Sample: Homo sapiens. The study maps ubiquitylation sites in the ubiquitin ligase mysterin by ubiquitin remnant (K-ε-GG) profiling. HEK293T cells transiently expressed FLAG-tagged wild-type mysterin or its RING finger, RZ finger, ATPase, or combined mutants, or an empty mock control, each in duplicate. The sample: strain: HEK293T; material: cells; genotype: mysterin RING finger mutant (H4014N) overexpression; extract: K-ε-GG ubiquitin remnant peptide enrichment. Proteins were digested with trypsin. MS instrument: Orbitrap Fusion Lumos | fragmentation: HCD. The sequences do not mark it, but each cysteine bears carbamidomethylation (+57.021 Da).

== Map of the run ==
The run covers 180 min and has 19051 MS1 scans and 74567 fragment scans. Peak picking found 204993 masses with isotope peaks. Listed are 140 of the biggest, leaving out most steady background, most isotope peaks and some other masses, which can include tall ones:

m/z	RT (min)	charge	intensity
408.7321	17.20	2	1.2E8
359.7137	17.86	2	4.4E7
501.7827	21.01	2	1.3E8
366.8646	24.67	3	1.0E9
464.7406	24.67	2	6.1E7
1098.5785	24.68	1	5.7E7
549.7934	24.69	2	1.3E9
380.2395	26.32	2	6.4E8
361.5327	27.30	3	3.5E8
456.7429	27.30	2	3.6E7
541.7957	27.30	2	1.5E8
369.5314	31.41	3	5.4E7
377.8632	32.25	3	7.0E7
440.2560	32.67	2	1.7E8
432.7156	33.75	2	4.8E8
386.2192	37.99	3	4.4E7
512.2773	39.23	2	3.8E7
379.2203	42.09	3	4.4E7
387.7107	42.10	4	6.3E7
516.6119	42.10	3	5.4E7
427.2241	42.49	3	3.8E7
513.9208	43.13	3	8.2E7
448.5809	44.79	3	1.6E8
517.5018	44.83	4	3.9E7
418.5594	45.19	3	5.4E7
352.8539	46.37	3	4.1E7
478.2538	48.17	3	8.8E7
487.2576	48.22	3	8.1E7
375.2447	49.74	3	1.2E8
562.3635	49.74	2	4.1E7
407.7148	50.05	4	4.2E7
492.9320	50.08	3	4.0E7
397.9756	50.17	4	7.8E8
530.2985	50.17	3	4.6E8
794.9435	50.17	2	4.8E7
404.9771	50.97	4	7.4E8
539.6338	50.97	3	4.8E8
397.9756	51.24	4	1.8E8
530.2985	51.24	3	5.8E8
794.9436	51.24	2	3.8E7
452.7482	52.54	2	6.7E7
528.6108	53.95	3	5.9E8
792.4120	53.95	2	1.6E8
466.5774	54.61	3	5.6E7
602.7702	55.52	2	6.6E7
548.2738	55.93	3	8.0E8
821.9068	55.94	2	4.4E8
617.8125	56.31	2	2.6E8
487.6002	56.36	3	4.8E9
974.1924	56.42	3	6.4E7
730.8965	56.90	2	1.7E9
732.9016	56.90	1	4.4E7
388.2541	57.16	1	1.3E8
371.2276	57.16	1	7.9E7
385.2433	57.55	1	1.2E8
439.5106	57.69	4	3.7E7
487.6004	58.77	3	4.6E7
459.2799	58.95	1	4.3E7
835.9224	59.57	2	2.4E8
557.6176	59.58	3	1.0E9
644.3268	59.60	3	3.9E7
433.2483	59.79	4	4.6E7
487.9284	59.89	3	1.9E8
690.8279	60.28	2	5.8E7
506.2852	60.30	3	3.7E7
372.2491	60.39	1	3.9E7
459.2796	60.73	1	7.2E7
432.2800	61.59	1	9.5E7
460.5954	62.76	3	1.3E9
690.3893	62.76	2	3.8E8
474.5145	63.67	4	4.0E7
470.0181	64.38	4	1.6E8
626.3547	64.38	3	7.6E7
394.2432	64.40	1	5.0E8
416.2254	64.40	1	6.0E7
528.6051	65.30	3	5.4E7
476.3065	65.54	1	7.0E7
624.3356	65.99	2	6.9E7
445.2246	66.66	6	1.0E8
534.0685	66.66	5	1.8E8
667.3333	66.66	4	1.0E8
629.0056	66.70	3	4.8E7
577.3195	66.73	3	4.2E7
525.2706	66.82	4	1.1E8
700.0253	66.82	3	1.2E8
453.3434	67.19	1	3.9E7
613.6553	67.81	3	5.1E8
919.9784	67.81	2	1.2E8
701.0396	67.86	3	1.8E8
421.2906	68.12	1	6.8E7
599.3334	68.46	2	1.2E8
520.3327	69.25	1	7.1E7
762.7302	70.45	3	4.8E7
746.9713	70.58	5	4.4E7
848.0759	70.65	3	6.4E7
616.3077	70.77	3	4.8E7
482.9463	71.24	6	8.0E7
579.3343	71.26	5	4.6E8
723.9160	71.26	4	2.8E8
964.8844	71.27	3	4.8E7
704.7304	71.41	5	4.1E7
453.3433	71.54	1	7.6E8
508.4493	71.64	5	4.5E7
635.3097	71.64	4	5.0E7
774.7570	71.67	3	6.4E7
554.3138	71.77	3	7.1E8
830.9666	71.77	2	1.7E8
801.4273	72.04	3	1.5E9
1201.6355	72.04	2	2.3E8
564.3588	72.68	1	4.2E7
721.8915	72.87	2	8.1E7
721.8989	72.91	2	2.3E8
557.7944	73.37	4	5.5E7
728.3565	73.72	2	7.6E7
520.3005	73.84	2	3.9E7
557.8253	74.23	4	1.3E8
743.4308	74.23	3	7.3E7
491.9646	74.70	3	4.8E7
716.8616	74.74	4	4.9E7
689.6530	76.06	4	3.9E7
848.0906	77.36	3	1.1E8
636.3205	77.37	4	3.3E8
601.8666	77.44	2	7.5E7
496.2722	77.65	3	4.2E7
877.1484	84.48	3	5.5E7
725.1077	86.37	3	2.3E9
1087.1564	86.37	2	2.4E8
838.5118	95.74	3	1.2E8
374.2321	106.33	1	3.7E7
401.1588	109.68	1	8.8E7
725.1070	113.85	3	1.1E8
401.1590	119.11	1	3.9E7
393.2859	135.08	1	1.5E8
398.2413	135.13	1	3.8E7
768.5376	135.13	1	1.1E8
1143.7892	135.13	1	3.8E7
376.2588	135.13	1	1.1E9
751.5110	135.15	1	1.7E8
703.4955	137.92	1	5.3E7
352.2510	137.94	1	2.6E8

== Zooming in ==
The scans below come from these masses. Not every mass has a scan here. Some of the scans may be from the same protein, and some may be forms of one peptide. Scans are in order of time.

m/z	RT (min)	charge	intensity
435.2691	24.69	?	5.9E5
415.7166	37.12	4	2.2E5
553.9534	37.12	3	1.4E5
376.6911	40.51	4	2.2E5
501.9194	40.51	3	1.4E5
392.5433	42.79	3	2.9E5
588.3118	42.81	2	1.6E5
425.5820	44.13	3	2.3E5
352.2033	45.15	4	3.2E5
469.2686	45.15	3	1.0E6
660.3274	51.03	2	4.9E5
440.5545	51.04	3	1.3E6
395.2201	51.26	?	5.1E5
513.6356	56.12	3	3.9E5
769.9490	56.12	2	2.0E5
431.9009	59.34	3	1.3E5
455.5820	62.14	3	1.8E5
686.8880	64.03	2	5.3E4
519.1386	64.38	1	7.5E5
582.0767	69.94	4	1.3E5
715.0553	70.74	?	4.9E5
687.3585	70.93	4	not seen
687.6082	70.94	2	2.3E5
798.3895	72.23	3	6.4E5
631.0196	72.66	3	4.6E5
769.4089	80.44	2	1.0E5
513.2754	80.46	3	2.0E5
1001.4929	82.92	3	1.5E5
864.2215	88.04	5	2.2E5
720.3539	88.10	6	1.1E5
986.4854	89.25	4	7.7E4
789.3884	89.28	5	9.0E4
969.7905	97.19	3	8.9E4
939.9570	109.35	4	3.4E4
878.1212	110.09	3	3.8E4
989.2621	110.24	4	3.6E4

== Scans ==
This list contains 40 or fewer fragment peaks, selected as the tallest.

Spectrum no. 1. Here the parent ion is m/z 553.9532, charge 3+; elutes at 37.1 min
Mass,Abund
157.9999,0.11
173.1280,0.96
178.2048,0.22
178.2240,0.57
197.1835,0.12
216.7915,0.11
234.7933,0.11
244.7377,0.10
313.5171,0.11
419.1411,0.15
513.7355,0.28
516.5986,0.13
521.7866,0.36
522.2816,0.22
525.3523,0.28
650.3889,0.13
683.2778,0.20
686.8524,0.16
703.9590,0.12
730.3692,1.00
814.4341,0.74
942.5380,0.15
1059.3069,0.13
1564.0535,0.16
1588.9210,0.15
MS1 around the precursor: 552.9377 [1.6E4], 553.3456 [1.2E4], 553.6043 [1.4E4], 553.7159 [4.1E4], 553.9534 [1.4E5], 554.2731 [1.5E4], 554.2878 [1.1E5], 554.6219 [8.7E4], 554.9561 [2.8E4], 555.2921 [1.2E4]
Annotated peaks: 814.4341: y5; 942.5380: y6 +K; 686.8524: y10²⁺; 730.3692: y11²⁺ +S; 173.1280: a2; 419.1411: internal SSDE
Candidate: SISSDEVKPHYK[GG]R
Reliability: probable, 90%

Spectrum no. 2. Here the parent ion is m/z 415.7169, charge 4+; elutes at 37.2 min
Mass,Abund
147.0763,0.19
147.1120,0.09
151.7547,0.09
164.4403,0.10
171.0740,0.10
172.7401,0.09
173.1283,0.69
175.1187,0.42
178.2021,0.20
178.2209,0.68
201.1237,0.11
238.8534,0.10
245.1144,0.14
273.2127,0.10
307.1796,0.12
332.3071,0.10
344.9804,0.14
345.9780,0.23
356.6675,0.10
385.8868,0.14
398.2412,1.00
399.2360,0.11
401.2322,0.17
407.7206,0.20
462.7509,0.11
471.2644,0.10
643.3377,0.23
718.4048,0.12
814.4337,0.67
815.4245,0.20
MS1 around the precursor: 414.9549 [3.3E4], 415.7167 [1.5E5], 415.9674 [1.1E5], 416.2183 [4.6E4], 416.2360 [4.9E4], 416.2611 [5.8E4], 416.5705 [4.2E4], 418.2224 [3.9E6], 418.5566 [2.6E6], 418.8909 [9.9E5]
Annotated peaks: 175.1187: y1 +R; 814.4337: y5; 407.7206: y5²⁺; 643.3377: y9²⁺; 201.1237: b2 +SI; 173.1283: a2
Candidate: SISSDEVKPHYK[GG]R
Reliability: probable, 90%

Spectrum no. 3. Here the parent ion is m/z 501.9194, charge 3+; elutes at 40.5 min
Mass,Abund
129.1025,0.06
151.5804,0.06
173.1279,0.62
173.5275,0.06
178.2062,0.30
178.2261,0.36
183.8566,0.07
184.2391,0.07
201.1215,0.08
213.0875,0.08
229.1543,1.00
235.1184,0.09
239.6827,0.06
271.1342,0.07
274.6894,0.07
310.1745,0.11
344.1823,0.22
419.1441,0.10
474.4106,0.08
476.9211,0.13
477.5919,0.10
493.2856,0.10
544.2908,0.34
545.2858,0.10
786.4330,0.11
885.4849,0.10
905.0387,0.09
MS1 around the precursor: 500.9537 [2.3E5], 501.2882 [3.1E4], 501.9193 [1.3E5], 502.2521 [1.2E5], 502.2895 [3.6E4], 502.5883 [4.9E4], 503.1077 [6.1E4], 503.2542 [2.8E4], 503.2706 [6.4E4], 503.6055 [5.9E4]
Annotated peaks: 310.1745: y2 +YK; 544.2908: y4 +PH; 786.4330: y5 +K[GG]; 885.4849: y6 +V; 201.1215: b2 +SI; 129.1025: y1-H2O; 173.1279: a2
Candidate: SISSDEVK[GG]PHYK
Reliability: probable, 90%

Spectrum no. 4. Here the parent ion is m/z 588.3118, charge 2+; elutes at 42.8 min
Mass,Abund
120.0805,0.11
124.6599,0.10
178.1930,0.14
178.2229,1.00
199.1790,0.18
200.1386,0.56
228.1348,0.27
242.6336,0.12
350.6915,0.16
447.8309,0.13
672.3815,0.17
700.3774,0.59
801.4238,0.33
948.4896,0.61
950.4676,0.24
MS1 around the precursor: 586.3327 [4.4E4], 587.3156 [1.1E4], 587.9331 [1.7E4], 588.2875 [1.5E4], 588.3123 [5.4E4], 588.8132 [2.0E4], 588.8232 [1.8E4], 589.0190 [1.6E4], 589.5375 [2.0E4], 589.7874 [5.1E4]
Annotated peaks: 700.3774: y5; 350.6915: y5²⁺; 801.4238: y6 +T; 948.4896: y7 +F; 228.1348: b2 +NI; 200.1386: a2; 120.0805: F immonium
Candidate: NIFTPEGK[GG]R
Reliability: probable, 90%

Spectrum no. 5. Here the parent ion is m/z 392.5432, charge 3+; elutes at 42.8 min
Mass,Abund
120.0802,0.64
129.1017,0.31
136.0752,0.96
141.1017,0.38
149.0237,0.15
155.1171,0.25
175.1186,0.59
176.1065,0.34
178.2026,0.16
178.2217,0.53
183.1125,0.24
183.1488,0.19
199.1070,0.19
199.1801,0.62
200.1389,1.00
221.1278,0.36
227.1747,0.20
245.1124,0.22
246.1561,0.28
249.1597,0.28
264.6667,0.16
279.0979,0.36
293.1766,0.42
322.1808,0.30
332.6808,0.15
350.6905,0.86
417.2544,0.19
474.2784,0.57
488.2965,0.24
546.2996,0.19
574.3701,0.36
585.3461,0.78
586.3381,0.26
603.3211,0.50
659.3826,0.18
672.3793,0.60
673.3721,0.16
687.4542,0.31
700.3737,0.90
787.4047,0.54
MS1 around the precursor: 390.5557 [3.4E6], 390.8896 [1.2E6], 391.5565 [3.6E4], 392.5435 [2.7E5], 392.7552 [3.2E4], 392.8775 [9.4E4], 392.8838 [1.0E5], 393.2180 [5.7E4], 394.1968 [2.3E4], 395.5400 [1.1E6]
Annotated peaks: 175.1186: y1 +R; 417.2544: y2 +K[GG]; 474.2784: y3 +G; 603.3211: y4 +E; 700.3737: y5 +P; 350.6905: y5²⁺; 200.1389: a2; 120.0802: F immonium
Candidate: NIFTPEGK[GG]R
Reliability: confident, 98%

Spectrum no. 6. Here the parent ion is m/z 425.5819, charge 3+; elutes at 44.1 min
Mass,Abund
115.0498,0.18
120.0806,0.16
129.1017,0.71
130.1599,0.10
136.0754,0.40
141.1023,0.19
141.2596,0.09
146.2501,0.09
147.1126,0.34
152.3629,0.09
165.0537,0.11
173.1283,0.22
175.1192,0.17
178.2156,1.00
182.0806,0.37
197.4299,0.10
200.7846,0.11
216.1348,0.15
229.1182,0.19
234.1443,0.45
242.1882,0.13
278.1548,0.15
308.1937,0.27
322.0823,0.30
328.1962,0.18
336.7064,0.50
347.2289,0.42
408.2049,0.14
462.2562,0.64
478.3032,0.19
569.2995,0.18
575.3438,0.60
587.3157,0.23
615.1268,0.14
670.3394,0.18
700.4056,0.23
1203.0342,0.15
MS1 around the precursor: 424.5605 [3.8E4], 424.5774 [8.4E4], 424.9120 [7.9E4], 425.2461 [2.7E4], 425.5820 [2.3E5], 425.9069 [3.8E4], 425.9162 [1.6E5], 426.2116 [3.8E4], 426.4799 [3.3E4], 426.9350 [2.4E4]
Annotated peaks: 147.1126: y1 +K; 234.1443: y2 +S; 347.2289: y3 +L; 462.2562: y4 +D; 575.3438: y5 +L; 587.3157: b4; 700.4056: b5 +I; 129.1017: y1-H2O; 216.1348: y2-H2O; 569.2995: b4-H2O
Candidate: K[GG]KESILDLSK
Reliability: possible, 60%
Runners-up: KK[GG]ESILDLSK (unlikely, 35%)

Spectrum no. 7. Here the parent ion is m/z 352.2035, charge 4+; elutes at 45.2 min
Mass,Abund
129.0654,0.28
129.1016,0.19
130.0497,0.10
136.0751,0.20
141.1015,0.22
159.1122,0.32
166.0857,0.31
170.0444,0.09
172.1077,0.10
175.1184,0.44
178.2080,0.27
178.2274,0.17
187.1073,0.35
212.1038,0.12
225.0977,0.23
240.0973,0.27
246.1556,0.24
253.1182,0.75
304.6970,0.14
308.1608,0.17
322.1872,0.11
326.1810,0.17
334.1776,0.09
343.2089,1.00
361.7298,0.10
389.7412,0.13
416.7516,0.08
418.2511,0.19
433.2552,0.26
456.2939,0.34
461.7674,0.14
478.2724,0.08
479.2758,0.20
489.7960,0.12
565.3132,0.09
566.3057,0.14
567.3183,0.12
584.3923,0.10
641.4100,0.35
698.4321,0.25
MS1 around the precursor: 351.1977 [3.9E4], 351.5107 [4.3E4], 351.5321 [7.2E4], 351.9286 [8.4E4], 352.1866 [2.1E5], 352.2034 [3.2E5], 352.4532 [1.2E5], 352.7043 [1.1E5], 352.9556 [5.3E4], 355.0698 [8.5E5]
Annotated peaks: 175.1184: y1 +R; 246.1556: y2 +A; 343.2089: y3 +P; 172.1077: y3²⁺; 456.2939: y4 +L; 698.4321: y5 +K[GG]; 418.2511: y6²⁺ +H; 461.7674: y7²⁺ +S; 326.1810: y3-NH3; 240.0973: b2-H2O
Candidate: EQLLSHK[GG]LPAR
Reliability: confident, 99%

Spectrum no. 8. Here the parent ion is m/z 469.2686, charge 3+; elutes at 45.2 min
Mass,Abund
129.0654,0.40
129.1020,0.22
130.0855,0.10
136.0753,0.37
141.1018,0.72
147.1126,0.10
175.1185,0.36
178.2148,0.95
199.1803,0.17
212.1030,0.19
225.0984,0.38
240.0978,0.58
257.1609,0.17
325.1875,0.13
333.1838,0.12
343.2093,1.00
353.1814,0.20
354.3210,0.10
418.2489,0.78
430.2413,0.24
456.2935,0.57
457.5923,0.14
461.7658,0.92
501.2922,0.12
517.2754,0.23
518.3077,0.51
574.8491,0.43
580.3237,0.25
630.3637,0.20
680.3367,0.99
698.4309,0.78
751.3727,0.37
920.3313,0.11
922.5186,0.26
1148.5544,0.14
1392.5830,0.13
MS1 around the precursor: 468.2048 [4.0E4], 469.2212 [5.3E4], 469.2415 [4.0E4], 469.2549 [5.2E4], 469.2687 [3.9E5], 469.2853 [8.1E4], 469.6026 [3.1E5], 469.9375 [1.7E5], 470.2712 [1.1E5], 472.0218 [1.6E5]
Same neutral mass as scan 7, at another charge and at about the same time. The peaks in common include scan 7's y1, y3, y4, y5, y6²⁺ and y7²⁺.
Annotated peaks: 175.1185: y1 +R; 343.2093: y3 +PA; 456.2935: y4 +L; 698.4309: y5 +K[GG]; 418.2489: y6²⁺ +H; 922.5186: y7 +S; 461.7658: y7²⁺; 518.3077: y8²⁺ +L; 574.8491: y9²⁺ +L; 630.3637: y10-NH3²⁺; 240.0978: b2-H2O; 353.1814: b3-H2O; 225.0984: internal SH; 580.3237: internal LSHK[GG]
Candidate: EQLLSHK[GG]LPAR
Reliability: confident, 99%

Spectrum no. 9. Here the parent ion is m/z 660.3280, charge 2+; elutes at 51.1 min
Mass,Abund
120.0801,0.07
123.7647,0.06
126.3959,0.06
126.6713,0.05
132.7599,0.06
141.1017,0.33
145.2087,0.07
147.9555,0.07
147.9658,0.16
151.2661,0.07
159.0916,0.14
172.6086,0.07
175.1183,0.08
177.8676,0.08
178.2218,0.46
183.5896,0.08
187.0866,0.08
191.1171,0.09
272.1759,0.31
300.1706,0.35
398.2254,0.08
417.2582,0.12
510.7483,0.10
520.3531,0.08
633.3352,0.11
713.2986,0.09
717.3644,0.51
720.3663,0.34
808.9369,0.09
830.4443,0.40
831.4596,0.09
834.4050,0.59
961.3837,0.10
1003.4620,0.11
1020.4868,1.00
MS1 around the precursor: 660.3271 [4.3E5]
Annotated peaks: 175.1183: y1 +R; 417.2582: y2 +K[GG]; 633.3352: y4 +SE; 720.3663: y5 +S; 834.4050: y6 +N; 1020.4868: y7 +W; 510.7483: y7²⁺; 300.1706: b2 +LW; 1003.4620: y7-NH3; 272.1759: a2; 159.0916: W immonium
Candidate: LWWNSSEK[GG]R
Reliability: confident, 99%

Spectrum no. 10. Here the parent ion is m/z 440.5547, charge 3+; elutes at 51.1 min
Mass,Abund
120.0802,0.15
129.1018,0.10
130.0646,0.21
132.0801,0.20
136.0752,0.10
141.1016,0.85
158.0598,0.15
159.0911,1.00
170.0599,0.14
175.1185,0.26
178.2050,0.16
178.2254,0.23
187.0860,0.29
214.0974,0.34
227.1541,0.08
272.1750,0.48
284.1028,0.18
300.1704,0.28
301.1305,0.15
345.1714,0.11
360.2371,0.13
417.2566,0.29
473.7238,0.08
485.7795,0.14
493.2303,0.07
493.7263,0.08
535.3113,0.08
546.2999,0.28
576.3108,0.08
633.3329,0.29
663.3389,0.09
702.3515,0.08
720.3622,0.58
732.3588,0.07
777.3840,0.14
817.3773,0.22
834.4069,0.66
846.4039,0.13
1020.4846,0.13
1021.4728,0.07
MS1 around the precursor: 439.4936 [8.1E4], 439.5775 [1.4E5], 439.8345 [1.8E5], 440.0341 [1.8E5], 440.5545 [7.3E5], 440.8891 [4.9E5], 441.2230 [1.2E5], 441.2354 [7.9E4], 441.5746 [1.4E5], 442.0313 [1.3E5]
The same neutral mass as scan 9, at another charge and at about the same time. Recurring here: that scan's b2, y1, y2, y4, y5, y6 and y7.
Annotated peaks: 175.1185: y1 +R; 417.2566: y2 +K[GG]; 546.2999: y3 +E; 633.3329: y4 +S; 720.3622: y5 +S; 834.4069: y6 +N; 1020.4846: y7 +W; 300.1704: b2 +LW; 702.3515: y5-H2O; 817.3773: y6-NH3; 272.1750: a2; 301.1305: internal WN; 159.0911: W immonium
Candidate: LWWNSSEK[GG]R
Reliability: confident, 99%

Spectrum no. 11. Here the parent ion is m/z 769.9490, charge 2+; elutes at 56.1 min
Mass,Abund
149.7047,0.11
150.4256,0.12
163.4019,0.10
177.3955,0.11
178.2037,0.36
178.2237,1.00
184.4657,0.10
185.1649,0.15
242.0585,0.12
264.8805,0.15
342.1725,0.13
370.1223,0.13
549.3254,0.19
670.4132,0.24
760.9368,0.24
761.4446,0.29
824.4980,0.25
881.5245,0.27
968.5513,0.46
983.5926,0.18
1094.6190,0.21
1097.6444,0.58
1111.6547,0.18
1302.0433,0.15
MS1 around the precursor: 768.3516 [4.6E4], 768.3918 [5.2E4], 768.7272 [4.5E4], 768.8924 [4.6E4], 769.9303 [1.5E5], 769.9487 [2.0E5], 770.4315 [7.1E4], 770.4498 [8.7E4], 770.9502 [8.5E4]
Annotated peaks: 670.4132: y6; 983.5926: y8 +AK[GG]; 1111.6547: y9 +Q; 1094.6190: y9-NH3; 760.9368: p-H2O²⁺; 761.4446: p-NH3²⁺
Candidate: QSIVQAK[GG]PLEIAK
Reliability: probable, 90%

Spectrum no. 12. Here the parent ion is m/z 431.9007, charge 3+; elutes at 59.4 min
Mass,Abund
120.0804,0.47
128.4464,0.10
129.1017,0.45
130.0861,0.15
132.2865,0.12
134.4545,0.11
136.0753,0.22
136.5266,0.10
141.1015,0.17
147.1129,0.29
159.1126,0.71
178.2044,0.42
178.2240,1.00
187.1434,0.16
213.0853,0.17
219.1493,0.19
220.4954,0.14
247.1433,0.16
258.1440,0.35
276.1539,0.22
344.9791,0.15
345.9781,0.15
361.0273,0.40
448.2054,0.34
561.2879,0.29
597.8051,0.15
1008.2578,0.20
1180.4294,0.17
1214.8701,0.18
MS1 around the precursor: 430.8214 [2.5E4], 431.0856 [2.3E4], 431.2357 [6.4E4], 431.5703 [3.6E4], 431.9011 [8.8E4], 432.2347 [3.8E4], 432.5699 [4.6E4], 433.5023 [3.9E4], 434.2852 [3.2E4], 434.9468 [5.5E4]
Annotated peaks: 147.1129: y1 +K; 276.1539: y2 +E; 448.2054: y4 +GD; 561.2879: y5 +L; 597.8051: y9²⁺; 247.1433: b2 +VF; 129.1017: y1-H2O; 130.0861: y1-NH3; 258.1440: y2-H2O; 219.1493: a2; 120.0804: F immonium
Candidate: VFK[GG]MLLGDEK
Reliability: confident, 99%

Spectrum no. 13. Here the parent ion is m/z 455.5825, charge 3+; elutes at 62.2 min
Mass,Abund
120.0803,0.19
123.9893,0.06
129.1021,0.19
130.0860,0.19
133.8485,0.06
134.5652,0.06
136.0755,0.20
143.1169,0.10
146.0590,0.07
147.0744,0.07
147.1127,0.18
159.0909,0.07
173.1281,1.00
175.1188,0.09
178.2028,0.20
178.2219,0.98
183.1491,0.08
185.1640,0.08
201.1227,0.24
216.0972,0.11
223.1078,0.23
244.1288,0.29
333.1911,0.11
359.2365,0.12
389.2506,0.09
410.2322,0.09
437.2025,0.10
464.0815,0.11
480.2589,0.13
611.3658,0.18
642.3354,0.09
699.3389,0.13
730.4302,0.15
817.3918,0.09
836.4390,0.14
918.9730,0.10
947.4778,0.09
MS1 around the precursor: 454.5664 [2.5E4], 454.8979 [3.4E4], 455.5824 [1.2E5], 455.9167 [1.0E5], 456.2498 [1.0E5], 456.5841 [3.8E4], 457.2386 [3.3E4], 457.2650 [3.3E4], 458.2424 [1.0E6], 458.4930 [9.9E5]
Annotated peaks: 147.1127: y1 +K; 333.1911: y2 +W; 480.2589: y3 +F; 836.4390: y5 +NK[GG]; 201.1227: b2 +SL; 129.1021: y1-H2O; 130.0860: y1-NH3; 947.4778: y6-NH3; 173.1281: a2; 120.0803: F immonium; 159.0909: W immonium
Candidate: SLLSQNK[GG]FWK
Reliability: confident, 99%

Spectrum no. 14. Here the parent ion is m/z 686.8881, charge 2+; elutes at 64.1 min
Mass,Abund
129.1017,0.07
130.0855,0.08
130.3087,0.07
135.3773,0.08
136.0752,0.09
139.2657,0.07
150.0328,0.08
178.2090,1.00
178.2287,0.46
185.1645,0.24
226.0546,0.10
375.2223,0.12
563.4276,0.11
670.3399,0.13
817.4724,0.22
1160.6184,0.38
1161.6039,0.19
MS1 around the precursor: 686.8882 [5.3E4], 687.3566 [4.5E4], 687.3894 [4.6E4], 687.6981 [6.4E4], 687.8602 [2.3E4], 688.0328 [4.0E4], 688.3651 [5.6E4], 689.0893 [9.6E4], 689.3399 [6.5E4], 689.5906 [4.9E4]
Annotated peaks: 375.2223: y3 +DLK; 817.4724: y6 +TK[GG]V; 1160.6184: y9 +DDL; 129.1017: y1-H2O; 130.0855: y1-NH3; 185.1645: a2
Candidate: VLDDLTK[GG]VDLK
Reliability: probable, 90%

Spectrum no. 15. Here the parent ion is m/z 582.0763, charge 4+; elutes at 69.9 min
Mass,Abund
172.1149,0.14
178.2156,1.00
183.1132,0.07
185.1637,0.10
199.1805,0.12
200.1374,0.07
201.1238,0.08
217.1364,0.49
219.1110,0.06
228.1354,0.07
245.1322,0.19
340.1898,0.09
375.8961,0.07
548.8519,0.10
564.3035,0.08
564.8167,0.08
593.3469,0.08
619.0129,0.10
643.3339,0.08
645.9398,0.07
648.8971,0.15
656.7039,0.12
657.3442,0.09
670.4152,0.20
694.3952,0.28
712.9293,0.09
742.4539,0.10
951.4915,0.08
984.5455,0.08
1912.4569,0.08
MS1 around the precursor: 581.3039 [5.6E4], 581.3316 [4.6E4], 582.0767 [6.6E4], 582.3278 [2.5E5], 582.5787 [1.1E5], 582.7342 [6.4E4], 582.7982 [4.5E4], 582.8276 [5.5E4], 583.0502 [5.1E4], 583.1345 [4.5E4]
Annotated peaks: 670.4152: y6; 648.8971: y12²⁺; 712.9293: y13²⁺ +Q; 984.5455: y17²⁺; 656.7039: y17³⁺; 694.3952: y18³⁺ +L; 245.1322: b2 +ML; 201.1238: y2-NH3; 217.1364: a2; 340.1898: internal PLE
Candidate: MLLGDEK[GG]QSIVQAKPLEIAK
Reliability: probable, 90%

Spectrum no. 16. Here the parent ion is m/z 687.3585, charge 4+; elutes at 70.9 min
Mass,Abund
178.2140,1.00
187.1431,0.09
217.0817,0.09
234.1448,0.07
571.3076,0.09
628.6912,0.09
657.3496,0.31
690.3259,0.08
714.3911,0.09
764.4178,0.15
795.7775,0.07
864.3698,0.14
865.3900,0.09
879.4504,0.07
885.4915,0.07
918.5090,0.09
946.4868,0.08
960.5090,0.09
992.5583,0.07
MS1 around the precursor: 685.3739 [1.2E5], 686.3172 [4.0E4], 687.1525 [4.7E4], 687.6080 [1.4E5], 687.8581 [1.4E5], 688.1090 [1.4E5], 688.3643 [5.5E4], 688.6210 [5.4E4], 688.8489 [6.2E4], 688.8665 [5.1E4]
Annotated peaks: 234.1448: y2 +SK; 879.4504: y8; 992.5583: y9 +L; 657.3496: y12²⁺ +PSH; 764.4178: y14²⁺ +TL; 885.4915: y15²⁺ +K[GG]; 217.0817: b2 +TD; 864.3698: b7
Candidate: TDFKEQDIK[GG]TLPSHLCTSALLSK
Reliability: probable, 85%

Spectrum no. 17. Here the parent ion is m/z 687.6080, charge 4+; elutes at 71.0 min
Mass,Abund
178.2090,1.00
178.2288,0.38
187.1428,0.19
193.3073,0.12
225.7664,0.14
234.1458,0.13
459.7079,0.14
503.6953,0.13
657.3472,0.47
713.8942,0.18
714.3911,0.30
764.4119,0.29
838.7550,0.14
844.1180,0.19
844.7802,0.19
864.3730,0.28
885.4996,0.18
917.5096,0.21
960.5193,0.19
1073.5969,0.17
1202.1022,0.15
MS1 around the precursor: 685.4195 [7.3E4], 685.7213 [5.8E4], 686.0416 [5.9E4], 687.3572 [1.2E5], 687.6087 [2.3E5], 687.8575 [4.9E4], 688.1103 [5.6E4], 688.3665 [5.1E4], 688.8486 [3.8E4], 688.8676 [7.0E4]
Annotated peaks: 234.1458: y2 +SK; 657.3472: y12²⁺; 713.8942: y13²⁺ +L; 764.4119: y14²⁺ +T; 885.4996: y15²⁺ +K[GG]; 844.1180: y21³⁺; 864.3730: b7; 714.3911: y13²⁺ M+1
Candidate: TDFKEQDIK[GG]TLPSHLCTSALLSK picked at isotope +1
Reliability: probable, 85%

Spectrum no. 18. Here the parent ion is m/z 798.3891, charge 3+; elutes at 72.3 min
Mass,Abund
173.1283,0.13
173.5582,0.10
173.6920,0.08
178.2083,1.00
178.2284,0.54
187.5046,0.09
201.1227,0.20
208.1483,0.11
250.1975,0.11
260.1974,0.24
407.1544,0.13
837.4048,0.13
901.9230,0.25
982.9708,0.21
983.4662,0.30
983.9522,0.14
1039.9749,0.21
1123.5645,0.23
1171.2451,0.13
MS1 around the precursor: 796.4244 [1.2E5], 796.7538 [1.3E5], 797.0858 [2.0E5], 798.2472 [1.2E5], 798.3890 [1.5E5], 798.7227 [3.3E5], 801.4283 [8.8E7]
Annotated peaks: 260.1974: y2 +IK; 1123.5645: y9; 982.9708: y14²⁺; 1039.9749: y15²⁺ +N; 201.1227: b2 +LS; 173.1283: a2; 407.1544: internal NYE; 983.4662: y14²⁺ M+1
Candidate: LSLNYECFK[GG]TDFKEQDIK picked at isotope +1
Reliability: probable, 85%

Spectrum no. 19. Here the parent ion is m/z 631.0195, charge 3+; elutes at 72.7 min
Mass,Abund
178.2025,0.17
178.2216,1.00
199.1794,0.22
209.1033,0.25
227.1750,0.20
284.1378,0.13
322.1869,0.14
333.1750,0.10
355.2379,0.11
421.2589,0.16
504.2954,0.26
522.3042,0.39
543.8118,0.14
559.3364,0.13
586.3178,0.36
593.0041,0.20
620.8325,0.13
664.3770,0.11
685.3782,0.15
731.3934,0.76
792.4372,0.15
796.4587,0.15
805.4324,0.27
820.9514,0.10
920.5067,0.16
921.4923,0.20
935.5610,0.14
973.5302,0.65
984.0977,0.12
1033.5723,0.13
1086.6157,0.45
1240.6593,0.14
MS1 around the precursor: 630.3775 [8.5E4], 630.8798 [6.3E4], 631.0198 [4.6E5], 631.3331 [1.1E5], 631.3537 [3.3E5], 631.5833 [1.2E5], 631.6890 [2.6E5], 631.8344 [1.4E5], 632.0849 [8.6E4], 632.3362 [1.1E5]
Annotated peaks: 333.1750: y3 +GEK; 731.3934: y7; 973.5302: y8 +K[GG]; 1086.6157: y9 +L; 543.8118: y9²⁺; 685.3782: y11²⁺ +PW; 209.1033: b2 +HA; 322.1869: b3 +L; 421.2589: b4 +V; 522.3042: b5 +T; 805.4324: b7 +PW; 504.2954: b5-H2O; 199.1794: internal IL-CO; 227.1750: internal IL; 284.1378: internal PW
Candidate: HALVTPWLK[GG]GDILGEK
Reliability: confident, 99%

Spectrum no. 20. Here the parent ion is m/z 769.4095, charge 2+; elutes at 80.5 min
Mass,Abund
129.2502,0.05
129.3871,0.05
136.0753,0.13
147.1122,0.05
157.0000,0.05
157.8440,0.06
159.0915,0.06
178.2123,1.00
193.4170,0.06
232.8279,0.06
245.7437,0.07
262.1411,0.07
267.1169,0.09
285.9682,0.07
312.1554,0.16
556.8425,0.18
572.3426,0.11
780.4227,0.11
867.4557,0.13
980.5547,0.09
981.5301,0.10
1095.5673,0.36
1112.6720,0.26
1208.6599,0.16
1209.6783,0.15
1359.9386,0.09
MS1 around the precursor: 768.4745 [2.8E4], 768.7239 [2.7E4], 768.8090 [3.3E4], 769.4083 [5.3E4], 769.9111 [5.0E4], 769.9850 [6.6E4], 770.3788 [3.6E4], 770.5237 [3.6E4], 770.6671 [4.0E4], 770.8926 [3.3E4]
Annotated peaks: 147.1122: y1 +K; 262.1411: y2 +D; 780.4227: y5 +K[GG]YI; 867.4557: y6 +S; 980.5547: y7 +L; 1095.5673: y8 +D; 1208.6599: y9 +L; 312.1554: b3-H2O; 136.0753: Y immonium
Candidate: ESILDLSK[GG]YIDK
Reliability: confident, 99%

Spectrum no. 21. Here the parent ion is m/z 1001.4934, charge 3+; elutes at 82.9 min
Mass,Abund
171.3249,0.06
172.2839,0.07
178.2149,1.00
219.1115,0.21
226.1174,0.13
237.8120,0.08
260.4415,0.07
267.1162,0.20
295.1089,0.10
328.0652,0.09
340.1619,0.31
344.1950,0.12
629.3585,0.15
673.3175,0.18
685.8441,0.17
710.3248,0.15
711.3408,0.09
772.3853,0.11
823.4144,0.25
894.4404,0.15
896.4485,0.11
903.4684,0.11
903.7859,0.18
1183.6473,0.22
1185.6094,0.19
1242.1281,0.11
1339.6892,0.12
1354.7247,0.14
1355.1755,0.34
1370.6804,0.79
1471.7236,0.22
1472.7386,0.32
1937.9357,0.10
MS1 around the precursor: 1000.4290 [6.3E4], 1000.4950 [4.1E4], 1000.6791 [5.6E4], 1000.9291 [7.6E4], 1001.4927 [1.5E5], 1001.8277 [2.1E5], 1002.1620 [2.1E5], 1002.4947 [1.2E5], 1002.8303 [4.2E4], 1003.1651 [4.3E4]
Annotated peaks: 673.3175: y5; 772.3853: y6 +V; 1370.6804: y12; 685.8441: y12²⁺; 1471.7236: y13 +T; 1242.1281: y21²⁺; 295.1089: b2 +YM; 267.1162: a2; 340.1619: internal PQN; 710.3248: internal PQNPCI; 1472.7386: y13 M+1
Candidate: YMPQNPCIIATK[GG]TPSSDVLVFDYTK
Reliability: probable, 90%

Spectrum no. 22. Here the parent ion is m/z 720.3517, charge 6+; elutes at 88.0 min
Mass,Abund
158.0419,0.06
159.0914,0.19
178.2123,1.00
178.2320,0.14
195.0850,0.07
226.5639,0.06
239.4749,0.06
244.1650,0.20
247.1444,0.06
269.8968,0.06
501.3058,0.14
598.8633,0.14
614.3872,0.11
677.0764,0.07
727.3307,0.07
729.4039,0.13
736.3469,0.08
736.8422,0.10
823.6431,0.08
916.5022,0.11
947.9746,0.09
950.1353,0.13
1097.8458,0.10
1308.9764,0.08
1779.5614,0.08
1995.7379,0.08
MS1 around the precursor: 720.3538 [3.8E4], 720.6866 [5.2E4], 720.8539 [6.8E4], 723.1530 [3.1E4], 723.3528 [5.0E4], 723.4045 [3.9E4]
Annotated peaks: 244.1650: y2 +PK; 501.3058: y5 +SAV; 614.3872: y6 +I; 729.4039: y7 +D; 195.0850: b2 +GH; 736.3469: b12²⁺; 727.3307: b12-H2O²⁺; 159.0914: W immonium; 736.8422: b12²⁺ M+1
Candidate: GHQK[GG]EGYGLSWNPNLSGHLLSASDDHTICLWDISAVPK
Reliability: possible, 60%

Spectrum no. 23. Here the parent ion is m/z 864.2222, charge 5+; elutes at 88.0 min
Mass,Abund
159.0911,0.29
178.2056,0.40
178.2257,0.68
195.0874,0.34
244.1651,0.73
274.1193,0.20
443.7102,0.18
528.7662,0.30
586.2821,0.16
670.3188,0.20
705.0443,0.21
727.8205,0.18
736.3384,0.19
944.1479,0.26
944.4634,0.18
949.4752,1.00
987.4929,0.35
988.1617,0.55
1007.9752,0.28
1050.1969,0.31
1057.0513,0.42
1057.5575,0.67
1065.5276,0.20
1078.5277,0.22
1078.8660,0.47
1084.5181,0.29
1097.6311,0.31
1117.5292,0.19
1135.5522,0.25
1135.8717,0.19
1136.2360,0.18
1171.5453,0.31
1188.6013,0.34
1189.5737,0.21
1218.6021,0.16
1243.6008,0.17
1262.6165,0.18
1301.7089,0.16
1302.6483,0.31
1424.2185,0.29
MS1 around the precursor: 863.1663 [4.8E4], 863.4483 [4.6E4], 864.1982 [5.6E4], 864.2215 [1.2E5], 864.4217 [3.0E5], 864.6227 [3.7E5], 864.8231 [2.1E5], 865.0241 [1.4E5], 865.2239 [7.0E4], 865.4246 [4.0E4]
Annotated peaks: 244.1651: y2 +PK; 1188.6013: y10; 1007.9752: y18²⁺; 949.4752: y26³⁺; 987.4929: y27³⁺ +N; 1078.5277: y29³⁺ +SW; 195.0874: b2 +GH; 1084.5181: b9; 1171.5453: b10 +S; 586.2821: b10²⁺; 736.3384: b12²⁺ +WN; 670.3188: b11-H2O²⁺; 727.8205: b12-NH3²⁺; 274.1193: internal SW; 159.0911: W immonium; 1078.8660: y29³⁺ M+1
Candidate: GHQK[GG]EGYGLSWNPNLSGHLLSASDDHTICLWDISAVPK
Reliability: probable, 90%

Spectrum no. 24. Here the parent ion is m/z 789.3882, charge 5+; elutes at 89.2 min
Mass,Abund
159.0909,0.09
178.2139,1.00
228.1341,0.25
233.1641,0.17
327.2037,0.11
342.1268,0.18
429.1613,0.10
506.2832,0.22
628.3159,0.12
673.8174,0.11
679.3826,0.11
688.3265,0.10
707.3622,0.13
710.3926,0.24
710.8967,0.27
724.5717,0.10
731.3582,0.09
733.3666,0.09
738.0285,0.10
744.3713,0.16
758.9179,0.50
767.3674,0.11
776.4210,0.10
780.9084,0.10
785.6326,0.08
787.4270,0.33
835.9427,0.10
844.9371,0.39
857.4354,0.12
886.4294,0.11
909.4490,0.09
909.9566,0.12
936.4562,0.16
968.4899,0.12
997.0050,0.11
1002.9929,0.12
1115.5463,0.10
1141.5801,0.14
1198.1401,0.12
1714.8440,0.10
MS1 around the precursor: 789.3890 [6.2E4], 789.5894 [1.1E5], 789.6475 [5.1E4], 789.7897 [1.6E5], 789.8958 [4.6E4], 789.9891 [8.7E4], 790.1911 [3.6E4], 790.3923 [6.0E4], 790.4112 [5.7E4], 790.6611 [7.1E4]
Annotated peaks: 707.3622: y7; 710.3926: y13²⁺; 758.9179: y14²⁺ +P; 506.2832: y14³⁺; 787.4270: y15²⁺ +G; 844.9371: y16²⁺ +D; 909.4490: y17²⁺ +E; 1115.5463: y21²⁺; 228.1341: b2 +LN; 327.2037: b3 +V; 628.3159: b5 +WD; 857.4354: b14²⁺; 835.9427: y16-H2O²⁺; 936.4562: y18-NH3²⁺; 429.1613: internal SPED; 159.0909: W immonium; 710.8967: y13²⁺ M+1; 909.9566: y17²⁺ M+1
Candidate: LNVWDLSK[GG]IGEEQSPEDAEDGPPELLFIHGGHTAK
Reliability: probable, 90%

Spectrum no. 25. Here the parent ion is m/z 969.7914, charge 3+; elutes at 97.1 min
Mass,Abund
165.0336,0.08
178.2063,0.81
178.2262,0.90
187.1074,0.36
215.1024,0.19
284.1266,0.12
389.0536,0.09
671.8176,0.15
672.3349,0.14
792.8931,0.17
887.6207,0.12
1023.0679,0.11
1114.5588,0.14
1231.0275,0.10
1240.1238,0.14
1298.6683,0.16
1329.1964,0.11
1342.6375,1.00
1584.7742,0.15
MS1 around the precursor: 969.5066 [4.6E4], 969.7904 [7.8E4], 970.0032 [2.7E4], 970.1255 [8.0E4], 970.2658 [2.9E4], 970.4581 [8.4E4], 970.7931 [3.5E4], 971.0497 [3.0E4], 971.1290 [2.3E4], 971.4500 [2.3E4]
Annotated peaks: 1342.6375: y11; 671.8176: y11²⁺; 1584.7742: y12 +K[GG]; 792.8931: y12²⁺; 215.1024: b2 +DV; 284.1266: b3-H2O; 187.1074: a2
Candidate: DVSETSFQNAMLK[GG]PMCETLTYISK
Reliability: possible, 60%

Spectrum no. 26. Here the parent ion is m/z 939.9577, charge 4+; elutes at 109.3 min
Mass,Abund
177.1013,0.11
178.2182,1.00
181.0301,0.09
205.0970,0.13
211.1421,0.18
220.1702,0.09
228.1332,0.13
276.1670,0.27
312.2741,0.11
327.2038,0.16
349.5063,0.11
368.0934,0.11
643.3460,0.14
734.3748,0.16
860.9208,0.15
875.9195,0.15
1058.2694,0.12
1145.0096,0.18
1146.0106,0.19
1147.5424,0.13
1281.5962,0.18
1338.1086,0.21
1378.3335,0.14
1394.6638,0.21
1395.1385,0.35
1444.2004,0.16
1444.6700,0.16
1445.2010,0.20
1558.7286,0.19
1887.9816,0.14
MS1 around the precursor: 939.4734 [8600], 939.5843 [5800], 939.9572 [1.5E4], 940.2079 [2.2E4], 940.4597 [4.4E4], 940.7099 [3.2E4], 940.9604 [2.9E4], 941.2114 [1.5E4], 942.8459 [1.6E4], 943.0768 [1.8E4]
Annotated peaks: 276.1670: y2 +TR; 734.3748: y6; 1145.0096: y17²⁺; 1338.1086: y21²⁺; 1394.6638: y22²⁺ +L; 1444.2004: y23²⁺ +V; 205.0970: b2 +GF; 643.3460: b6; 177.1013: a2; 327.2038: internal NLV
Candidate: GFDPLLNLVLDGTIEYMRDPDDQYK[GG]LTEDTR
Reliability: probable, 90%

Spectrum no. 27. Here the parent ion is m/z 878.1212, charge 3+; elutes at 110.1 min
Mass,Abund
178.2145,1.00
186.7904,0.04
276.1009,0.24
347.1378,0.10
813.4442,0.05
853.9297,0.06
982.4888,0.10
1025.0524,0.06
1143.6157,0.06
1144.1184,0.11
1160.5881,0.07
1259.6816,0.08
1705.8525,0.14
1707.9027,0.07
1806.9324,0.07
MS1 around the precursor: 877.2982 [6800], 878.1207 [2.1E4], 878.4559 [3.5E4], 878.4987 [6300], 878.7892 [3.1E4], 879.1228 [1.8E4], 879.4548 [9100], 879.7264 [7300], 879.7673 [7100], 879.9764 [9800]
Annotated peaks: 1160.5881: y10; 1705.8525: y15; 1806.9324: y16 +T; 1143.6157: y21²⁺; 276.1009: b3 +GM[Oxidation]A; 347.1378: b4 +A; 1144.1184: y21²⁺ M+1
Candidate: GM[Oxidation]AAPIIGVTPMFAVCFFGFGLGKK
Reliability: probable, 90%

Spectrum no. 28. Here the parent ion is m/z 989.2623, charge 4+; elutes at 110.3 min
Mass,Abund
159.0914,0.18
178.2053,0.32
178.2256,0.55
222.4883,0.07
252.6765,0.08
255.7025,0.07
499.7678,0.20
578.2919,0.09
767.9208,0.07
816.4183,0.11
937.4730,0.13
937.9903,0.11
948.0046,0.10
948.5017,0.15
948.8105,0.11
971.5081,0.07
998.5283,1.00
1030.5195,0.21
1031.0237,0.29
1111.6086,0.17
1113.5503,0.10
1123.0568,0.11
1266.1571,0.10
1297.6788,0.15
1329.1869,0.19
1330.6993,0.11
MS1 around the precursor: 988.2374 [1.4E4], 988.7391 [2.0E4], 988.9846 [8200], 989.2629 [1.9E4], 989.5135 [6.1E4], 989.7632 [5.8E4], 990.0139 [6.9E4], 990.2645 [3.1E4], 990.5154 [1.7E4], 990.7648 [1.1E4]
Annotated peaks: 998.5283: y9; 499.7678: y9²⁺; 1111.6086: y10 +L; 1297.6788: y11 +W; 948.0046: y17²⁺; 1266.1571: y22²⁺; 816.4183: b14²⁺; 937.4730: b16²⁺ +LE; 1030.5195: b17²⁺ +W; 1329.1869: b23²⁺; 1113.5503: b19-H2O²⁺; 159.0914: W immonium; 948.5017: y17²⁺ M+1; 1031.0237: b17²⁺ M+1
Candidate: KNTPFLYDLVMTHALEWPSLTAQWLPDVTRPEGK
Reliability: possible, 60%

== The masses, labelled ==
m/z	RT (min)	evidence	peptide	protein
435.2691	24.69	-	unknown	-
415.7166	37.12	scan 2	SISSDEVKPHYK[GG]R	LTN1
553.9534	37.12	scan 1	SISSDEVKPHYK[GG]R	LTN1
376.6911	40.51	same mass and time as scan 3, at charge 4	SISSDEVK[GG]PHYK	LTN1
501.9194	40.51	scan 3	SISSDEVK[GG]PHYK	LTN1
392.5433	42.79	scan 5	NIFTPEGK[GG]R	SLC25A20
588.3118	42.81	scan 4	NIFTPEGK[GG]R	SLC25A20
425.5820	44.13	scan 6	K[GG]KESILDLSK (site uncertain)	LSM7
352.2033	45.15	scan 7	EQLLSHK[GG]LPAR	LTN1
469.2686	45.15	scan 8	EQLLSHK[GG]LPAR	LTN1
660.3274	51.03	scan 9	LWWNSSEK[GG]R	LTN1
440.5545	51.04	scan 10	LWWNSSEK[GG]R	LTN1
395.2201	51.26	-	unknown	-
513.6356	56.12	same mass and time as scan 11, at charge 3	QSIVQAK[GG]PLEIAK	LTN1
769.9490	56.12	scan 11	QSIVQAK[GG]PLEIAK	LTN1
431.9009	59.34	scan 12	VFK[GG]MLLGDEK	LTN1
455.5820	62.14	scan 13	SLLSQNK[GG]FWK	LTN1
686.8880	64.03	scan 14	VLDDLTK[GG]VDLK	LTN1
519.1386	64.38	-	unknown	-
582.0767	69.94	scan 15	MLLGDEK[GG]QSIVQAKPLEIAK	LTN1
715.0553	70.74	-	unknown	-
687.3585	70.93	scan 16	TDFKEQDIK[GG]TLPSHLCTSALLSK	LTN1
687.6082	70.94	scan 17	TDFKEQDIK[GG]TLPSHLCTSALLSK picked at isotope +1	LTN1
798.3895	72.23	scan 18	LSLNYECFK[GG]TDFKEQDIK picked at isotope +1	LTN1
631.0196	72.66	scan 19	HALVTPWLK[GG]GDILGEK	LTN1
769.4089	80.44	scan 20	ESILDLSK[GG]YIDK	LSM7
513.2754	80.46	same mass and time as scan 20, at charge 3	ESILDLSK[GG]YIDK	LSM7
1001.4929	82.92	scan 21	YMPQNPCIIATK[GG]TPSSDVLVFDYTK	RBBP4
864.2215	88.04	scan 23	GHQK[GG]EGYGLSWNPNLSGHLLSASDDHTICLWDISAVPK	RBBP4
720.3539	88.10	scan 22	GHQK[GG]EGYGLSWNPNLSGHLLSASDDHTICLWDISAVPK (uncertain)	RBBP4, if the peptide is right
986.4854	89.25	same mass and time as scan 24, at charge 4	LNVWDLSK[GG]IGEEQSPEDAEDGPPELLFIHGGHTAK	RBBP4
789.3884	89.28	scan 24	LNVWDLSK[GG]IGEEQSPEDAEDGPPELLFIHGGHTAK	RBBP4
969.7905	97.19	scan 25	DVSETSFQNAMLK[GG]PMCETLTYISK (uncertain)	LTN1, if the peptide is right
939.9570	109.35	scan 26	GFDPLLNLVLDGTIEYMRDPDDQYK[GG]LTEDTR	LSM7
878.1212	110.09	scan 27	GM[Oxidation]AAPIIGVTPMFAVCFFGFGLGKK	SLC25A20
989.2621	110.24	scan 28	KNTPFLYDLVMTHALEWPSLTAQWLPDVTRPEGK (uncertain)	RBBP4, if the peptide is right

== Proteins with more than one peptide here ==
- Scans 1, 2, 3, 7, 8, 9, 10, 11, 12, 13, 14, 15, 16, 17, 18 and 19: 12 peptides of E3 ubiquitin-protein ligase listerin (LTN1, O94822). These scans cover residues 253-262, 629-651, 701-711, 729-744, 975-1006, 1100-1112, 1356-1366 and 1581-1589 of its 1766 residues. Scan 25 may belong here too.
- Scans 4, 5 and 27: 2 peptides of Mitochondrial carnitine/acylcarnitine carrier protein (SLC25A20, O43772). These scans cover residues 74-98 and 195-203 of its 301 residues.
- Scans 6, 20 and 26: 3 peptides of U6 snRNA-associated Sm-like protein LSm7 (LSM7, Q9UK45). These scans cover residues 8-21 and 39-69 of its 103 residues.
- Scans 21, 23 and 24: 3 peptides of Histone-binding protein RBBP4 (RBBP4, Q09028). These scans cover residues 132-156, 175-212 and 342-376 of its 425 residues. Scans 22 and 28 may belong here too.